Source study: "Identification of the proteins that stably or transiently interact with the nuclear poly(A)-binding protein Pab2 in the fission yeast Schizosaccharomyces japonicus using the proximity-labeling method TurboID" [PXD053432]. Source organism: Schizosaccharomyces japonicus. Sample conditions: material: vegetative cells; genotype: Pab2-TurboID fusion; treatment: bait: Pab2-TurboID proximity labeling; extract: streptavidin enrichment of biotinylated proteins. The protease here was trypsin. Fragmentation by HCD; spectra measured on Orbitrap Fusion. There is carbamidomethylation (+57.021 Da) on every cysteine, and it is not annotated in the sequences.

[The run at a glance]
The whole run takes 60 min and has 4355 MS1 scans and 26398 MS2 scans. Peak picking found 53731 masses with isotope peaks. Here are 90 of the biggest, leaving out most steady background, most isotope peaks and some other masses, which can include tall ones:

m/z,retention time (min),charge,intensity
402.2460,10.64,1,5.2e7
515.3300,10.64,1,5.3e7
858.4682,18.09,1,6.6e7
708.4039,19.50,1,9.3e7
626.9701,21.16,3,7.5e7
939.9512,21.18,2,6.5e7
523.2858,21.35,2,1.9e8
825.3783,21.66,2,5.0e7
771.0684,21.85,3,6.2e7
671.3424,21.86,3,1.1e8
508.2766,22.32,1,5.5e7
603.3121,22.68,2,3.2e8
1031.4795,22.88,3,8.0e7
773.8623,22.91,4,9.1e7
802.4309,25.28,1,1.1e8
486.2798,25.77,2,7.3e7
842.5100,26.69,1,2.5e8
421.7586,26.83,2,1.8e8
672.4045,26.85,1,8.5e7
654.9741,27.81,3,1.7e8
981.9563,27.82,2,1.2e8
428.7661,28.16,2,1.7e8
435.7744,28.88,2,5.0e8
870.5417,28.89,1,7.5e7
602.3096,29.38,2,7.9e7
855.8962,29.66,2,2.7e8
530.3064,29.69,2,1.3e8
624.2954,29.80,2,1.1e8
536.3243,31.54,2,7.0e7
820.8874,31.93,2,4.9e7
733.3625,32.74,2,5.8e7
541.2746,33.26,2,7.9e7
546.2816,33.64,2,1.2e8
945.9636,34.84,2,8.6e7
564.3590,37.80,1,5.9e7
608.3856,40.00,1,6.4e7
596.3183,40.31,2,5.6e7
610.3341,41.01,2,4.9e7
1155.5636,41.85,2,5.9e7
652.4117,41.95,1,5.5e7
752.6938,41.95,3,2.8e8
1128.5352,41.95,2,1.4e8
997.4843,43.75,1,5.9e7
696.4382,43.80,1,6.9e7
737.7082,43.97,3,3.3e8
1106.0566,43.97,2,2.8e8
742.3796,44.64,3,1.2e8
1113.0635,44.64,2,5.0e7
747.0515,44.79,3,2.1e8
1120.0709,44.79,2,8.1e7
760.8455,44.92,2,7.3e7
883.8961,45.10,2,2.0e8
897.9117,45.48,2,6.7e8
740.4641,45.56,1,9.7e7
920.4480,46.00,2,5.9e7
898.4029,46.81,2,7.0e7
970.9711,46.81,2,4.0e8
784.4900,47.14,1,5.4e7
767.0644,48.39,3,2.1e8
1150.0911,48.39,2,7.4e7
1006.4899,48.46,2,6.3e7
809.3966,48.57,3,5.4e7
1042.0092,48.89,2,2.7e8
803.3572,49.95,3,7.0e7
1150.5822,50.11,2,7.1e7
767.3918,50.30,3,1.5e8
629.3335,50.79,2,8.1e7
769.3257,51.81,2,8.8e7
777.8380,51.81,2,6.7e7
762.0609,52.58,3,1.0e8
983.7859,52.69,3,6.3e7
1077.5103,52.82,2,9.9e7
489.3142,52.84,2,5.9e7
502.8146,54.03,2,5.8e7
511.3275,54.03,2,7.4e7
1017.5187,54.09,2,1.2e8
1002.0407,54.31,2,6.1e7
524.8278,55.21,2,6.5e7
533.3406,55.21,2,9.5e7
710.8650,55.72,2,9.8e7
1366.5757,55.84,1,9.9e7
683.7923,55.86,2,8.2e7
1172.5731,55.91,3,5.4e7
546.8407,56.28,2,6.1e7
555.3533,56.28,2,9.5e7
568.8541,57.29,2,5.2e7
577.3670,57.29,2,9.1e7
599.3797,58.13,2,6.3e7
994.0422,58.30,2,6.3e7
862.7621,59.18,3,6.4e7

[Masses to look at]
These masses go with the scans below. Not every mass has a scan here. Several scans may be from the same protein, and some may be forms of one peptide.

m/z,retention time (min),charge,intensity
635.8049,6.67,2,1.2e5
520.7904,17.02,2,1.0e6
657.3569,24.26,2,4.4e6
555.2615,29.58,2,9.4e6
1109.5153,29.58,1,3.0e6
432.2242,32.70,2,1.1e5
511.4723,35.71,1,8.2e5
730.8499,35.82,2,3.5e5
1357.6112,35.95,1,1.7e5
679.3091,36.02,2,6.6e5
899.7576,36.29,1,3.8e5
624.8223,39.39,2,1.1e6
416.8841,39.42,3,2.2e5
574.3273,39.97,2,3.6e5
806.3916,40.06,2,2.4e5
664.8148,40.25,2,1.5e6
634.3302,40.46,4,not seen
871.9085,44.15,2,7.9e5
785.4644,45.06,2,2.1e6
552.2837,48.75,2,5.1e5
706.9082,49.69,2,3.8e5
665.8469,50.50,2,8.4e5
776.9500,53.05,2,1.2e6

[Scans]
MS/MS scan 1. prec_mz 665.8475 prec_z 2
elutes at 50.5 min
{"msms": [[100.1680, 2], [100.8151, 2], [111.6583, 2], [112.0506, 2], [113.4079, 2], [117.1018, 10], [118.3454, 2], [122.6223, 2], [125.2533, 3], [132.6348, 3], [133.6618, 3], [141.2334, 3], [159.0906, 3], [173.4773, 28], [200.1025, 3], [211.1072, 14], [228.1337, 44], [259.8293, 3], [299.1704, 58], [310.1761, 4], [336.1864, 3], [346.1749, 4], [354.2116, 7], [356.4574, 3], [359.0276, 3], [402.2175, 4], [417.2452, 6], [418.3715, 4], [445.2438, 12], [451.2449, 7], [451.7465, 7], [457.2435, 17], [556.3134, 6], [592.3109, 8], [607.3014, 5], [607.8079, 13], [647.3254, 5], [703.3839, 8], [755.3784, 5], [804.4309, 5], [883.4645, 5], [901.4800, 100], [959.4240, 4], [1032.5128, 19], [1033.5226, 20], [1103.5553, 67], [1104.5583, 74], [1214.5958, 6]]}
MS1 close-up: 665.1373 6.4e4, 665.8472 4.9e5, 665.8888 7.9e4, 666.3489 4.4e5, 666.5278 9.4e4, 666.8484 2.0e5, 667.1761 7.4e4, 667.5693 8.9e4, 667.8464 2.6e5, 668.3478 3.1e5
Interpretation: VQAMPTFVFYK
Est. probability: 0.99
Also possible: none
Protein: Thioredoxin (trx1, B6K874)
Identified fragments: y2 310.1761; y3 457.2435; y4 556.3134; y5 703.3839; y6 804.4309; y7 901.4800; y7^2+ 451.2449; y8 1032.5128; y9 1103.5553; b2 228.1337; b3 299.1704; y7-18 883.4645; y10-17 1214.5958; y10-18^2+ 607.3014; b2-17 211.1072; QA internal 200.1025; PTF internal 346.1749; PTFV internal 445.2438; PTFVF internal 592.3109; PTFVFY internal 755.3784; y7^2+ isotope 451.7465; y8 isotope 1033.5226; y9 isotope 1104.5583

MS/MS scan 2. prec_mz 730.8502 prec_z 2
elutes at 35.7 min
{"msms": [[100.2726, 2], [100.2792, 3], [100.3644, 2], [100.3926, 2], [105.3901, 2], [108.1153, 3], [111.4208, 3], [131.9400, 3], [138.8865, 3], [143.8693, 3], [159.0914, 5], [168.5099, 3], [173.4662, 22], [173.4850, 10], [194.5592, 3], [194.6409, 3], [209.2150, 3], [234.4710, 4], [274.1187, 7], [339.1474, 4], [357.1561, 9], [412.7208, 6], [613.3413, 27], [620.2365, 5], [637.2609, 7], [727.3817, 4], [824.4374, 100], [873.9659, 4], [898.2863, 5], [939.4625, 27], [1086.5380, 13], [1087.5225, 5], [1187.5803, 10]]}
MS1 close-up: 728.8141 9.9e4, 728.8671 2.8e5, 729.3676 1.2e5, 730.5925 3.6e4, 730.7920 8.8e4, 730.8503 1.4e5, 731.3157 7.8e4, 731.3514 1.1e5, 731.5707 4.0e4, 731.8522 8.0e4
Interpretation: WSTFDPNPAAQAR
Est. probability: 0.99
Also possible: none
Protein: RNA-binding protein Cwf2 (cwf2, B6K822)
Identified fragments: y6 613.3413; y7 727.3817; y8 824.4374; y8^2+ 412.7208; y9 939.4625; y10 1086.5380; y11 1187.5803; b2 274.1187; b5 637.2609; b3-18 357.1561; imm W 159.0914

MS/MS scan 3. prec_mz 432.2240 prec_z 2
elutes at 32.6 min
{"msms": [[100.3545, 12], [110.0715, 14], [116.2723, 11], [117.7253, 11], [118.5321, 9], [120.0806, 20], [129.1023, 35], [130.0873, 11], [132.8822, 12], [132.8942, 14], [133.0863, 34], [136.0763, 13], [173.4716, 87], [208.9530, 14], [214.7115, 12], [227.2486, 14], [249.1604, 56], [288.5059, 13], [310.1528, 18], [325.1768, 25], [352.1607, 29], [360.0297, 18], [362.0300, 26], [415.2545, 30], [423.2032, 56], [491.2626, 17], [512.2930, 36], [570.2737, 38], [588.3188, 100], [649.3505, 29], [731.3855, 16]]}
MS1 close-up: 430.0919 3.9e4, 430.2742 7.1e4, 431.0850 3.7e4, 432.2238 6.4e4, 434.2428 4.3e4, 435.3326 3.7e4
Interpretation: [Acetyl]-ATHAFFK
Est. probability: 0.95
Also possible: none
Protein: peptidylprolyl isomerase (wis2, B6K6L7)
Identified fragments: y4 512.2930; y5 649.3505; y5^2+ 325.1768; b3 352.1607; b4 423.2032; b5 570.2737; y1-18 129.1023; y1-17 130.0873; THA internal 310.1528; imm H 110.0715; imm F 120.0806

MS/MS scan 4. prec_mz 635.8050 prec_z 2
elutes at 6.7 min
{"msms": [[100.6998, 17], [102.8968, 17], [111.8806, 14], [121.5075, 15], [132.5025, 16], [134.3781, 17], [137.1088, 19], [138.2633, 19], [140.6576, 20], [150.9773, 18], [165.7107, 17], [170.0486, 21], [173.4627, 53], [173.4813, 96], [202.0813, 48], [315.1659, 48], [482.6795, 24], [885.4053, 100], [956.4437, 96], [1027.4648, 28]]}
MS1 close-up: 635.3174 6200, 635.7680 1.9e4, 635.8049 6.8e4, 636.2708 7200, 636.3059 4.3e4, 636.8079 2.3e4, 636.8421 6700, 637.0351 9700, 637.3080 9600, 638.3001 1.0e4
Interpretation: no reliable match

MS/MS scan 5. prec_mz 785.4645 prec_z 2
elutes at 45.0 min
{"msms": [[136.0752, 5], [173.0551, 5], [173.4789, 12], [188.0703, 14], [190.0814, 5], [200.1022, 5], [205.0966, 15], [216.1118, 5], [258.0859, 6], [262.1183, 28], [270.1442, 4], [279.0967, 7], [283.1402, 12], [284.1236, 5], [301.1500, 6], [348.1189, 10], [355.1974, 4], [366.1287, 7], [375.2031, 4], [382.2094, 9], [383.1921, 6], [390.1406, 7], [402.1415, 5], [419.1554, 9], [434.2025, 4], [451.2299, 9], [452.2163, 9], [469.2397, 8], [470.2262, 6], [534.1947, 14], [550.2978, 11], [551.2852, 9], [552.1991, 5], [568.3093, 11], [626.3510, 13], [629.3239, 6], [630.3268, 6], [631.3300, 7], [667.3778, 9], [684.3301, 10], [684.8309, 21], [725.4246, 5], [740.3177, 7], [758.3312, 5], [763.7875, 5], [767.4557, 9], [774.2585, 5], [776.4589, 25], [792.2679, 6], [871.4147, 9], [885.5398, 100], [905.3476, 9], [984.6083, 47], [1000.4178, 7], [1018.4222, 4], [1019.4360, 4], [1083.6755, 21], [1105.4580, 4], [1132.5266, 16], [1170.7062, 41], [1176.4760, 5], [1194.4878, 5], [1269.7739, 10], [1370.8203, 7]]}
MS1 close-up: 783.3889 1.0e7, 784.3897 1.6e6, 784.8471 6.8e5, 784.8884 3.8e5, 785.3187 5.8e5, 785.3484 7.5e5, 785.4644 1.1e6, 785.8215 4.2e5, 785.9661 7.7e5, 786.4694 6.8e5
Interpretation: QATVSVVPAASSLVIK
Est. probability: 0.90
Also possible: none
Protein: 60S ribosomal protein/L12A (rpl12a, B6JZ04)
Identified fragments: y9 885.5398; y10 984.6083; y11 1083.6755; y12 1170.7062; y13 1269.7739; y14 1370.8203; b2 200.1022; b3 301.1500; b3-18 283.1402; b3-17 284.1236; b4-18 382.2094; b4-17 383.1921; b5-18 469.2397; b5-17 470.2262; b6-18 568.3093; b7-18 667.3778; parent-18^2+ 776.4589

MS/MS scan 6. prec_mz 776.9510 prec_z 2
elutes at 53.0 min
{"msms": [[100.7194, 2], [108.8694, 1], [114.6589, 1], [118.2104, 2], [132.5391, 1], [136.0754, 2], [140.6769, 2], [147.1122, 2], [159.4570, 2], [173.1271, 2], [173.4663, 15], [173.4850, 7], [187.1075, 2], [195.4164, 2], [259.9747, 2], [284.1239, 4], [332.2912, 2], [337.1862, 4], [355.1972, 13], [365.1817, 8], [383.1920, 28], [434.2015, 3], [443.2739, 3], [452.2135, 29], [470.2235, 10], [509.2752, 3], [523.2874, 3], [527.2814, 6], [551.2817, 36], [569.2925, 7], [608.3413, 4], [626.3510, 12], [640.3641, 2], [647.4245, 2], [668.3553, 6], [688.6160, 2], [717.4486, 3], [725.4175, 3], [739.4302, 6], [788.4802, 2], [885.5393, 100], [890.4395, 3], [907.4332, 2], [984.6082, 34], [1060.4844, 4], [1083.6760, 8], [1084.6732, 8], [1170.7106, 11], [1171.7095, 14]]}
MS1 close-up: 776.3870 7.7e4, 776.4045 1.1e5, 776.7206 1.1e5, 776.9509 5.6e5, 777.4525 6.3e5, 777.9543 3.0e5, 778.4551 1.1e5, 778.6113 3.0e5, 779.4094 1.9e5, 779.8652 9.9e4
Compared with scan 5, the neutral mass is about 17.03 Da lighter. The peaks in common include that scan's y9, y10, y11 and y12. Shifted by that mass: that scan's b3 to 284.1239.
Interpretation: [Gln->pyro-Glu]-QATVSVVPAASSLVIK
Est. probability: 0.99
Also possible: none
Protein: 60S ribosomal protein/L12A (rpl12a, B6JZ04)
Identified fragments: y1 147.1122; y7 717.4486; y8 788.4802; y9 885.5393; y9^2+ 443.2739; y10 984.6082; y11 1083.6760; y12 1170.7106; b3 284.1239; b4 383.1920; b5 470.2235; b6 569.2925; b7 668.3553; b4-18 365.1817; b5-18 452.2135; b6-18 551.2817; a4 355.1972; a7 640.3641; VS internal 187.1075; PAASSL internal 527.2814; y11 isotope 1084.6732; y12 isotope 1171.7095

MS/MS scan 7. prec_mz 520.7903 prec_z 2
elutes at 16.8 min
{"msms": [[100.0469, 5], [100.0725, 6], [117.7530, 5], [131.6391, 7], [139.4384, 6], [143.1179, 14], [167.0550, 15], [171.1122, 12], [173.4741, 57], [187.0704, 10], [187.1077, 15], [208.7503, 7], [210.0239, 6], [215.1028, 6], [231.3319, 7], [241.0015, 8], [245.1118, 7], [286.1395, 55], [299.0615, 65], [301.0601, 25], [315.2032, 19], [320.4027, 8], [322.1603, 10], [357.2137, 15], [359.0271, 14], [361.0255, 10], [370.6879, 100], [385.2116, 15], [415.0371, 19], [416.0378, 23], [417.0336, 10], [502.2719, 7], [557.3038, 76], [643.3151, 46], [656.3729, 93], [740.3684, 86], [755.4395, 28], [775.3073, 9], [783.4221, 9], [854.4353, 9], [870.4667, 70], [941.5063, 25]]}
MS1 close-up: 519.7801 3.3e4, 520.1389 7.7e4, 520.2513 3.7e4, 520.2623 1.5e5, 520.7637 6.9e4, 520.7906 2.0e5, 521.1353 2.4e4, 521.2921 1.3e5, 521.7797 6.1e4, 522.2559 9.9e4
Interpretation: VADVVGANPAK
Est. probability: 0.99
Also possible: none
Protein: Thioredoxin (trx1, B6K874)
Identified fragments: y3 315.2032; y6 557.3038; y7 656.3729; y8 755.4395; y9 870.4667; y10 941.5063; b2 171.1122; b3 286.1395; b4 385.2116; a2 143.1179; a4 357.2137

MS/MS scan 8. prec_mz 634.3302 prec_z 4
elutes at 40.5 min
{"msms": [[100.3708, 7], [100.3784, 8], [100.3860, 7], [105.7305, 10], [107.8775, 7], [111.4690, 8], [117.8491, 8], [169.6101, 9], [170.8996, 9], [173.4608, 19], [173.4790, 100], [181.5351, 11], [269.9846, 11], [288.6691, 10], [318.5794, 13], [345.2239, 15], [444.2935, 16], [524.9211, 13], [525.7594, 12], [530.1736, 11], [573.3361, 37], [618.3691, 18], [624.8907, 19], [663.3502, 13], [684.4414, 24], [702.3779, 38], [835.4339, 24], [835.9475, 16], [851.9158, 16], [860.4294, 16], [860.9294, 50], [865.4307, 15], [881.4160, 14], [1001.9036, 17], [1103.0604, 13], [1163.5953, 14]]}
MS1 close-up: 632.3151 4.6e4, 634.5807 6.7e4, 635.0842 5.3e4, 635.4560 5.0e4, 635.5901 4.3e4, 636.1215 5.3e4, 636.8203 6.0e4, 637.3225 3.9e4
Interpretation: HNHTLYVGQIKPTDDIEEVVAR
Est. probability: 0.90
Also possible: none
Protein: RNA-binding protein Cwf2 (cwf2, B6K822)
Identified fragments: y3 345.2239; y4 444.2935; y5 573.3361; y6 702.3779; y15^2+ 835.4339; b7 865.4307; b9^2+ 525.7594; b10 1163.5953; b15^2+ 860.4294; b15-17^2+ 851.9158

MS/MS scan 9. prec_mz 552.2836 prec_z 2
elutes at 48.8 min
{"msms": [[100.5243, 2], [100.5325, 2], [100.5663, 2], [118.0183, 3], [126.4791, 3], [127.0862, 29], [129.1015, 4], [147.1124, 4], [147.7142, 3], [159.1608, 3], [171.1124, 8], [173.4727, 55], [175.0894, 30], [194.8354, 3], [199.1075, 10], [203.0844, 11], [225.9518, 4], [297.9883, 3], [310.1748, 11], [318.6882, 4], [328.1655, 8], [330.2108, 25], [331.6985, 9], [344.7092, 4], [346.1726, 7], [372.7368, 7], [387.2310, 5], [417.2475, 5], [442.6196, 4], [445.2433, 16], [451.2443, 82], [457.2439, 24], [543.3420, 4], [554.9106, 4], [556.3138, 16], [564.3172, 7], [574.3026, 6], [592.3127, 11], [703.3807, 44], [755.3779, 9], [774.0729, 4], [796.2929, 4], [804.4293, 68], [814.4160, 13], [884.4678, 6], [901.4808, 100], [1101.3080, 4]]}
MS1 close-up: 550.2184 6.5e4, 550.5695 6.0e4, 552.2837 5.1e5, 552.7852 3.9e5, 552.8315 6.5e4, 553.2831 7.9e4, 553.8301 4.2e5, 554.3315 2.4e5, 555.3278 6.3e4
Relative to scan 1, this peptide measures about 227.13 Da lighter. Shared peaks include scan 1's y2, y3, y4, y5, y6, y7 and y7^2+.
Interpretation: AMPTFVFYK
Est. probability: 0.99
Also possible: none
Protein: Thioredoxin (trx1, B6K874)
Identified fragments: y1 147.1124; y2 310.1748; y3 457.2439; y4 556.3138; y5 703.3807; y6 804.4293; y7 901.4808; y7^2+ 451.2443; b2 203.0844; y1-18 129.1015; a2 175.0894; PT-28 internal 171.1124; PT internal 199.1075; PTFV internal 445.2433; PTFVF internal 592.3127; PTFVFY internal 755.3779

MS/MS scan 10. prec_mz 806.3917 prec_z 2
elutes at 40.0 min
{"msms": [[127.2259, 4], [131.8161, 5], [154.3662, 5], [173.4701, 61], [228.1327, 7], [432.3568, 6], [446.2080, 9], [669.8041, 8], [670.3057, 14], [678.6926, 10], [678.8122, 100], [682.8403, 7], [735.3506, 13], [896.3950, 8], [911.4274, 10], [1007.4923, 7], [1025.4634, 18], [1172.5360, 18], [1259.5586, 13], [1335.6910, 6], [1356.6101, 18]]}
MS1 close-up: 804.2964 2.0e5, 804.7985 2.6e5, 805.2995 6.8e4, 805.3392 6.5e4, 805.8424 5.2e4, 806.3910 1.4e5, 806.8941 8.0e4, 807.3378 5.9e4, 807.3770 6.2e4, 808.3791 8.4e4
Interpretation: AALPSFNSTFNNSNK
Est. probability: 0.90
Also possible: none
Protein: DUF953 family protein (SJAG_00489, B6JVS3)
Identified fragments: y8 911.4274; y9 1025.4634; y10 1172.5360; y11 1259.5586; y12 1356.6101; y12^2+ 678.8122; y13^2+ 735.3506; y12-18^2+ 669.8041; y12-17^2+ 670.3057

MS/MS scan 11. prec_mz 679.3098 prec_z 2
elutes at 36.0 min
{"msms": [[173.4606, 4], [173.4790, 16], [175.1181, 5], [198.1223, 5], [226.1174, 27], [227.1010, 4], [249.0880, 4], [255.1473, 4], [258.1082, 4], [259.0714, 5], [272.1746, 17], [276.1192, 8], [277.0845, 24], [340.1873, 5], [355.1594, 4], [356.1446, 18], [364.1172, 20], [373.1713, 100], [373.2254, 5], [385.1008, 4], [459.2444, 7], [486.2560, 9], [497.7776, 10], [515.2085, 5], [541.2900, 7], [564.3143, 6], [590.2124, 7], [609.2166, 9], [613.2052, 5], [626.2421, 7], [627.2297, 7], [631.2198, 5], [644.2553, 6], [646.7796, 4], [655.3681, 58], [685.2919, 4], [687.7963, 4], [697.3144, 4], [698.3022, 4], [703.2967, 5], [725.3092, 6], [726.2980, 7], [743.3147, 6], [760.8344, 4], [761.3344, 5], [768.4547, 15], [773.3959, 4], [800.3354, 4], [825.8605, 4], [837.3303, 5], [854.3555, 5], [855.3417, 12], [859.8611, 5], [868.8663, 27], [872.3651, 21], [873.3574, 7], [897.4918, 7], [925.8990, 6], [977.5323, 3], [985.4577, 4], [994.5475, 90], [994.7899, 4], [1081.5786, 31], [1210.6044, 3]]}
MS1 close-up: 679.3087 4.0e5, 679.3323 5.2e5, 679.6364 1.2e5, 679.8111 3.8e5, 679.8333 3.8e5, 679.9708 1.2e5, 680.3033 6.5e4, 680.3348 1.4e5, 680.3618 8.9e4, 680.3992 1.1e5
Interpretation: EIDNGDVEIPQE
Est. probability: 0.90
Also possible: none
Protein: 60S ribosomal protein/L12A (rpl12a, B6JZ04)
Identified fragments: y2 276.1192; y3 373.1713; y4 486.2560; b6 644.2553; b7 743.3147; b8 872.3651; b9 985.4577; y2-18 258.1082; y3-18 355.1594; y3-17 356.1446; b6-18 626.2421; b6-17 627.2297; b7-18 725.3092; b7-17 726.2980; b8-18 854.3555; b8-17 855.3417; EIP internal 340.1873
Further peaks fit a co-eluting peptide: M[Oxidation]ESPELPVFHR [z=2] - y1 175.1181; b2 277.0845; b3 364.1172; y3 459.2444; b5 590.2124; y5 655.3681; b6 703.2967; y6 768.4547; y7 897.4918; y8 994.5475; y9 1081.5786

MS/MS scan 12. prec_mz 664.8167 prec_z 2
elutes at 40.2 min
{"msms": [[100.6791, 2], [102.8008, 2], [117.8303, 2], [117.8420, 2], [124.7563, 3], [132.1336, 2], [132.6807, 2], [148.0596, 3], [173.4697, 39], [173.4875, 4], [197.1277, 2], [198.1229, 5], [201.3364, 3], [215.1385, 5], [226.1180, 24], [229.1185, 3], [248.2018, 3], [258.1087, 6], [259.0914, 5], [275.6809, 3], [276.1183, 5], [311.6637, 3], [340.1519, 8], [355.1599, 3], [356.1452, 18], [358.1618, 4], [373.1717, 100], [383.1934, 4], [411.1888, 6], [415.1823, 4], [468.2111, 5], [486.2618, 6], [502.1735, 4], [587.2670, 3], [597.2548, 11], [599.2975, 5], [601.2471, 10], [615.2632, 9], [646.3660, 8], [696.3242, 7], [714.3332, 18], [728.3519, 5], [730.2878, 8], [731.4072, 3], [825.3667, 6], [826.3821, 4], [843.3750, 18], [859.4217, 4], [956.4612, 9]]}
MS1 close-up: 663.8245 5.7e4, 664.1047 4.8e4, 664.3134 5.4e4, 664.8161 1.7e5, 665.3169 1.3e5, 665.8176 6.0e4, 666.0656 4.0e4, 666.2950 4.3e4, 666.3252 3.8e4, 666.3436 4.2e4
Interpretation: EIDAGEVEIPQE
Est. probability: 0.99
Also possible: none
Protein: a variant or close relative of 60S ribosomal protein/L12A (rpl12a, B6JZ04)
Identified fragments: y1 148.0596; y2 276.1183; y3 373.1717; y4 486.2618; b3 358.1618; b6 615.2632; b7 714.3332; b8 843.3750; b9 956.4612; y2-18 258.1087; y2-17 259.0914; y3-18 355.1599; y3-17 356.1452; y7-17 826.3821; b3-18 340.1519; b4-18 411.1888; b5-18 468.2111; b6-18 597.2548; b7-18 696.3242; b8-18 825.3667; a2 215.1385; a6 587.2670; PQ-28 internal 198.1229; PQ internal 226.1180; ID internal 229.1185; GEVE internal 415.1823

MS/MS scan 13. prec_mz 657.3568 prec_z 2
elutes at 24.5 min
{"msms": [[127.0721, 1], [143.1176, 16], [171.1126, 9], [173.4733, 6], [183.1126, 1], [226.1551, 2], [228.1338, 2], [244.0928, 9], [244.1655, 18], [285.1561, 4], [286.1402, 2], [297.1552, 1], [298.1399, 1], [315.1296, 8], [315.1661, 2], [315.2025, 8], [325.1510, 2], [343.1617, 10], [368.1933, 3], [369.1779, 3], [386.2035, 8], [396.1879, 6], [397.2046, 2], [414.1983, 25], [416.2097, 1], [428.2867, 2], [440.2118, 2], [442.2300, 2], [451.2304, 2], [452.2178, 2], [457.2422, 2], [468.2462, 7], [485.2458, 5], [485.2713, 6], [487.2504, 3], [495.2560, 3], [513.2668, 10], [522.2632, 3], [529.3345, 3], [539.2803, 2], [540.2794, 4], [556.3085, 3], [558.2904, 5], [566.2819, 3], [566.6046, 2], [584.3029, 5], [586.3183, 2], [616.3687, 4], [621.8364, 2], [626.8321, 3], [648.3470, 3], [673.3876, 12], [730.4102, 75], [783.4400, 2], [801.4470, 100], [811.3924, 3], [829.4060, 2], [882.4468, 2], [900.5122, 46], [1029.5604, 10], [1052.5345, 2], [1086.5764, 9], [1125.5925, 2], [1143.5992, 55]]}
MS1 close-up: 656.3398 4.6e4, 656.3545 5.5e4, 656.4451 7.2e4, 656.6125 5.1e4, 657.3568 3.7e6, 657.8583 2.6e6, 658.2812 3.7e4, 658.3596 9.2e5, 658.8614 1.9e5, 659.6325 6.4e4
Interpretation: AVGGEVAGGSTLAPK
Est. probability: 0.99
Also possible: none
Protein: 60S ribosomal protein/L12A (rpl12a, B6JZ04)
Identified fragments: y2 244.1655; y3 315.2025; y4 428.2867; y5 529.3345; y6 616.3687; y7 673.3876; y8 730.4102; y9 801.4470; y10 900.5122; y11 1029.5604; y12 1086.5764; y13 1143.5992; y14^2+ 621.8364; b2 171.1126; b3 228.1338; b4 285.1561; b5 414.1983; b6 513.2668; b7 584.3029; y2-18 226.1551; y9-18 783.4400; y13-18 1125.5925; b5-18 396.1879; b6-18 495.2560; b13-18 1052.5345; a2 143.1176; a5 386.2035; a6 485.2713; a7 556.3085; parent-18^2+ 648.3470; GGE internal 244.0928; GEV internal 286.1402; VGGE internal 343.1617

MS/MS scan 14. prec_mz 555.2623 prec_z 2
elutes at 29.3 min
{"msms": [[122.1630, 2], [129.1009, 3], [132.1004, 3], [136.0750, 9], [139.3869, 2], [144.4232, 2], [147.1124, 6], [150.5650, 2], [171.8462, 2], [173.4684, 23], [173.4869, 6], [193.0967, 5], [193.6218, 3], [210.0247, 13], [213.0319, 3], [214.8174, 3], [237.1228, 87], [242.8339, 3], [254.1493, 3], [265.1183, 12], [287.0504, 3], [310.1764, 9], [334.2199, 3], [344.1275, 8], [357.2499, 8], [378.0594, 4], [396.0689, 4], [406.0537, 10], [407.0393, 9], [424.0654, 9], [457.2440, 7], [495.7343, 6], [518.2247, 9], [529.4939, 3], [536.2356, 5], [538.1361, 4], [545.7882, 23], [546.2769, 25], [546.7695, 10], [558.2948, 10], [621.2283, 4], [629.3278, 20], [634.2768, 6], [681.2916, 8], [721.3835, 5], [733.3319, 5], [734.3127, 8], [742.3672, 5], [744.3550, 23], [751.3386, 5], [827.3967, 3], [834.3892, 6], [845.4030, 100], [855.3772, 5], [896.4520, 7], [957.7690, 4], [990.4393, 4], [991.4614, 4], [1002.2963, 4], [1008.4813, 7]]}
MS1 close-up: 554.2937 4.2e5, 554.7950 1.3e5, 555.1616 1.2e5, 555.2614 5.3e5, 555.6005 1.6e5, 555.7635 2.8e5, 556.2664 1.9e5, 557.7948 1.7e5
Interpretation: TYTDATFYK
Est. probability: 0.99
Also possible: none
Protein: Thioredoxin (trx1, B6K874)
Identified fragments: y1 147.1124; y2 310.1764; y3 457.2440; y4 558.2948; y5 629.3278; y6 744.3550; y7 845.4030; b2 265.1183; y1-18 129.1009; y7-18 827.3967; y8-18^2+ 495.7343; a2 237.1228; imm Y 136.0750

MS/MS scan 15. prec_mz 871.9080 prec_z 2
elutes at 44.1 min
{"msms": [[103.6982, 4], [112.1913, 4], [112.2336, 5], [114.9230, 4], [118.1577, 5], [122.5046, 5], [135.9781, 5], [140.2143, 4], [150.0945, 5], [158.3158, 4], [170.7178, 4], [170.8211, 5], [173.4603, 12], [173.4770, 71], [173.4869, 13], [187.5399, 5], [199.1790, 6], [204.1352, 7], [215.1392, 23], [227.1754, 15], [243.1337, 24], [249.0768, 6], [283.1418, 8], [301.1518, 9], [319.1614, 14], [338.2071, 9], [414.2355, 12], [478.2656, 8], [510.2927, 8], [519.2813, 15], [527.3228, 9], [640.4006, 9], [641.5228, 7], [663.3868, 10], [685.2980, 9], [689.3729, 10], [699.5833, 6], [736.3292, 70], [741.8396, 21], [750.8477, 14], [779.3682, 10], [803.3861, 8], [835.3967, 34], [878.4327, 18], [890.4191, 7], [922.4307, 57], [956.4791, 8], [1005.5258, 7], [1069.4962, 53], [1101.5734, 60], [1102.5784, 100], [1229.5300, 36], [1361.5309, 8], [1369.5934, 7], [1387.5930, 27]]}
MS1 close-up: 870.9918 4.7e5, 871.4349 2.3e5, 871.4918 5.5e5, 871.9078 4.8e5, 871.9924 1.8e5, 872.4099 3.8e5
Interpretation: EILGTCFSVGCTVDGK
Est. probability: 0.99
Also possible: none
Protein: 60S ribosomal protein/L12A (rpl12a, B6JZ04)
Identified fragments: y2 204.1352; y3 319.1614; y5 519.2813; y7 736.3292; y8 835.3967; y9 922.4307; y10 1069.4962; y11 1229.5300; y13 1387.5930; y14^2+ 750.8477; b2 243.1337; y3-18 301.1518; y13-18 1369.5934; y13-18^2+ 685.2980; y14-18^2+ 741.8396; b3-18 338.2071; b7-18 803.3861; b8-18 890.4191; a2 215.1392; IL-28 internal 199.1790; IL internal 227.1754

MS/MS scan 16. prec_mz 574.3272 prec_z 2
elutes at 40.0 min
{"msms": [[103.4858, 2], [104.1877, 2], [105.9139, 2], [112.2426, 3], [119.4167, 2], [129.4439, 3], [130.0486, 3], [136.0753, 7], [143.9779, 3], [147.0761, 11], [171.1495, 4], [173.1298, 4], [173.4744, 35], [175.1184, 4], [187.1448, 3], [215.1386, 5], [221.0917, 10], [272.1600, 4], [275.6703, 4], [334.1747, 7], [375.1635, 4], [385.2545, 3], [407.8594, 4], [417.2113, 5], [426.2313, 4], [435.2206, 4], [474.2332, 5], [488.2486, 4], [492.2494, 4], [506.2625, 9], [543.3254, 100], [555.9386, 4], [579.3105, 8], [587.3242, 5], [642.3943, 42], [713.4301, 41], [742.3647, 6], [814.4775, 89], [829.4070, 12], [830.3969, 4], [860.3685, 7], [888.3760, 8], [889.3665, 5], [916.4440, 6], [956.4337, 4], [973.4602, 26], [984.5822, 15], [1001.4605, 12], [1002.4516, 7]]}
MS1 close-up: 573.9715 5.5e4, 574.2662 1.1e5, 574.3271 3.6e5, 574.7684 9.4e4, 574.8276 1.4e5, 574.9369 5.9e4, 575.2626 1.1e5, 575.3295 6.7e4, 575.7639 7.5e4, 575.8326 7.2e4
Interpretation: YGITAVPTLGR
Est. probability: 0.99
Also possible: none
Protein: DUF953 family protein (SJAG_00489, B6JVS3)
Identified fragments: y1 175.1184; y5 543.3254; y6 642.3943; y7 713.4301; y8 814.4775; y10 984.5822; b2 221.0917; b3 334.1747; b4 435.2206; b5 506.2625; b4-18 417.2113; b5-18 488.2486; b6-18 587.3242; IT-28 internal 187.1448; IT internal 215.1386; GIT internal 272.1600; imm Y 136.0753

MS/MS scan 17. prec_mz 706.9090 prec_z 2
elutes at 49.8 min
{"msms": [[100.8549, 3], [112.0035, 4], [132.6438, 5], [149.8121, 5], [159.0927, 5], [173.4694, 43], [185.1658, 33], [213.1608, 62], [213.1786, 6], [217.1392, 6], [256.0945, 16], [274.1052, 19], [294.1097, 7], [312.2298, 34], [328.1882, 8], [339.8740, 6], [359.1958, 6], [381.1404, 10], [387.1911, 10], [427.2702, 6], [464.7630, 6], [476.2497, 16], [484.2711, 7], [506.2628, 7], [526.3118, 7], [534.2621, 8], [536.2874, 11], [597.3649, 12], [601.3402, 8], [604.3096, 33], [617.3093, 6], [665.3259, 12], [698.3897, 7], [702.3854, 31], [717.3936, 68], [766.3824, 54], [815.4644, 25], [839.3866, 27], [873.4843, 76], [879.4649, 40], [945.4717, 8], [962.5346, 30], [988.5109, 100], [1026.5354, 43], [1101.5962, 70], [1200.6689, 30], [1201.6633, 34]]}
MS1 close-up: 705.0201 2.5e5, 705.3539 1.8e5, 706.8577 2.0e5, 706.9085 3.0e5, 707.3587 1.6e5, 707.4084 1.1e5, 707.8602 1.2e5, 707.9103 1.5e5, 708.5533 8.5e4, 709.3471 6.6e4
Interpretation: VLVLDGVIQATER
Est. probability: 0.99
Also possible: none
Protein: Spermidine synthase (srm1, B6K6Y1)
Identified fragments: y4 476.2497; y5 604.3096; y6 717.3936; y8 873.4843; y9 988.5109; y10 1101.5962; y11 1200.6689; b2 213.1608; b3 312.2298; b6 597.3649; a2 185.1658; VLD internal 328.1882; y11 isotope 1201.6633
Further peaks fit a co-eluting peptide: GSEIFITELTM[Oxidation]R [z=2] - b3 274.1052; b4 387.1911; b5 534.2621; y4 536.2874; y6 766.3824; y7 879.4649; y8 1026.5354

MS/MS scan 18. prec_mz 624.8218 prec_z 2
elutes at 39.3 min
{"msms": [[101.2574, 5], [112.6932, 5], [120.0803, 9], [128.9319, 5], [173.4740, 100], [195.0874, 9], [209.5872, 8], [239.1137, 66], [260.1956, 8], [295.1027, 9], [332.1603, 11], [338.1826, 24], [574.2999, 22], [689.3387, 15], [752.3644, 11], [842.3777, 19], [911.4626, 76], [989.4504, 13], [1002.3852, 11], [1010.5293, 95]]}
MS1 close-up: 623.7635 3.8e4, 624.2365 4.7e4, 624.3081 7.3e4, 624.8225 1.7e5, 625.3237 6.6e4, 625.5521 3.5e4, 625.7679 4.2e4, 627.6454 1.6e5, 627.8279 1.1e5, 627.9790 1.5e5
Interpretation: THVGDGFQFLK
Est. probability: 0.99
Also possible: none
Protein: Spermidine synthase (srm1, B6K6Y1)
Identified fragments: y2 260.1956; y8 911.4626; y9 1010.5293; y10^2+ 574.2999; b2 239.1137; b3 338.1826; b8 842.3777; b9 989.4504; imm F 120.0803

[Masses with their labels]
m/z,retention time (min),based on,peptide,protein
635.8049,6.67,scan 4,no label,-
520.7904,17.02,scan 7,VADVVGANPAK,trx1
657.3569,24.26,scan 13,AVGGEVAGGSTLAPK,rpl12a
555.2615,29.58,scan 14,TYTDATFYK,trx1
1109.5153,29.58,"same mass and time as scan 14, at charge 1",TYTDATFYK,trx1
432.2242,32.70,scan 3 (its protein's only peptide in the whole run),[Acetyl]-ATHAFFK,wis2 (rests on one peptide)
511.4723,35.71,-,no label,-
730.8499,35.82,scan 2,WSTFDPNPAAQAR,cwf2
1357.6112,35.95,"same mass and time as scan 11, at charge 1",EIDNGDVEIPQE,rpl12a
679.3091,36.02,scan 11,EIDNGDVEIPQE,rpl12a
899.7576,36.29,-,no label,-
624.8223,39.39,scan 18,THVGDGFQFLK,srm1
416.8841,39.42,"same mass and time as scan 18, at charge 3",THVGDGFQFLK,srm1
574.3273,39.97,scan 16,YGITAVPTLGR,DUF953 family protein (B6JVS3)
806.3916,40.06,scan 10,AALPSFNSTFNNSNK,DUF953 family protein (B6JVS3)
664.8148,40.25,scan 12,EIDAGEVEIPQE,a variant or close relative of rpl12a
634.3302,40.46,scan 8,HNHTLYVGQIKPTDDIEEVVAR,cwf2
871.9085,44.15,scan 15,EILGTCFSVGCTVDGK,rpl12a
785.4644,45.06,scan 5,QATVSVVPAASSLVIK,rpl12a
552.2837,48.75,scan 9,AMPTFVFYK,trx1
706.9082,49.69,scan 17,VLVLDGVIQATER,srm1
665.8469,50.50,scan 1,VQAMPTFVFYK,trx1
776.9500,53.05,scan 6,[Gln->pyro-Glu]-QATVSVVPAASSLVIK,rpl12a

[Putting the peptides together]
- Scans 1, 7, 9 and 14: 4 peptides of Thioredoxin (trx1, B6K874). These scans cover residues 46-54, 69-79 and 84-94 of its 103 residues.
- Scans 2 and 8: 2 peptides of RNA-binding protein Cwf2 (cwf2, B6K822). These scans cover residues 170-191 and 243-255 of its 396 residues.
- Scans 5, 6, 11, 12, 13 and 15: 5 peptides of 60S ribosomal protein/L12A (rpl12a, B6JZ04) or of its close relatives.
- Scans 10 and 16: 2 peptides of DUF953 family protein (SJAG_00489, B6JVS3). These scans cover residues 45-59 and 84-94 of its 124 residues.
- Scans 17 and 18: 2 peptides of Spermidine synthase (srm1, B6K6Y1). These scans cover residues 59-71 and 148-158 of its 300 residues.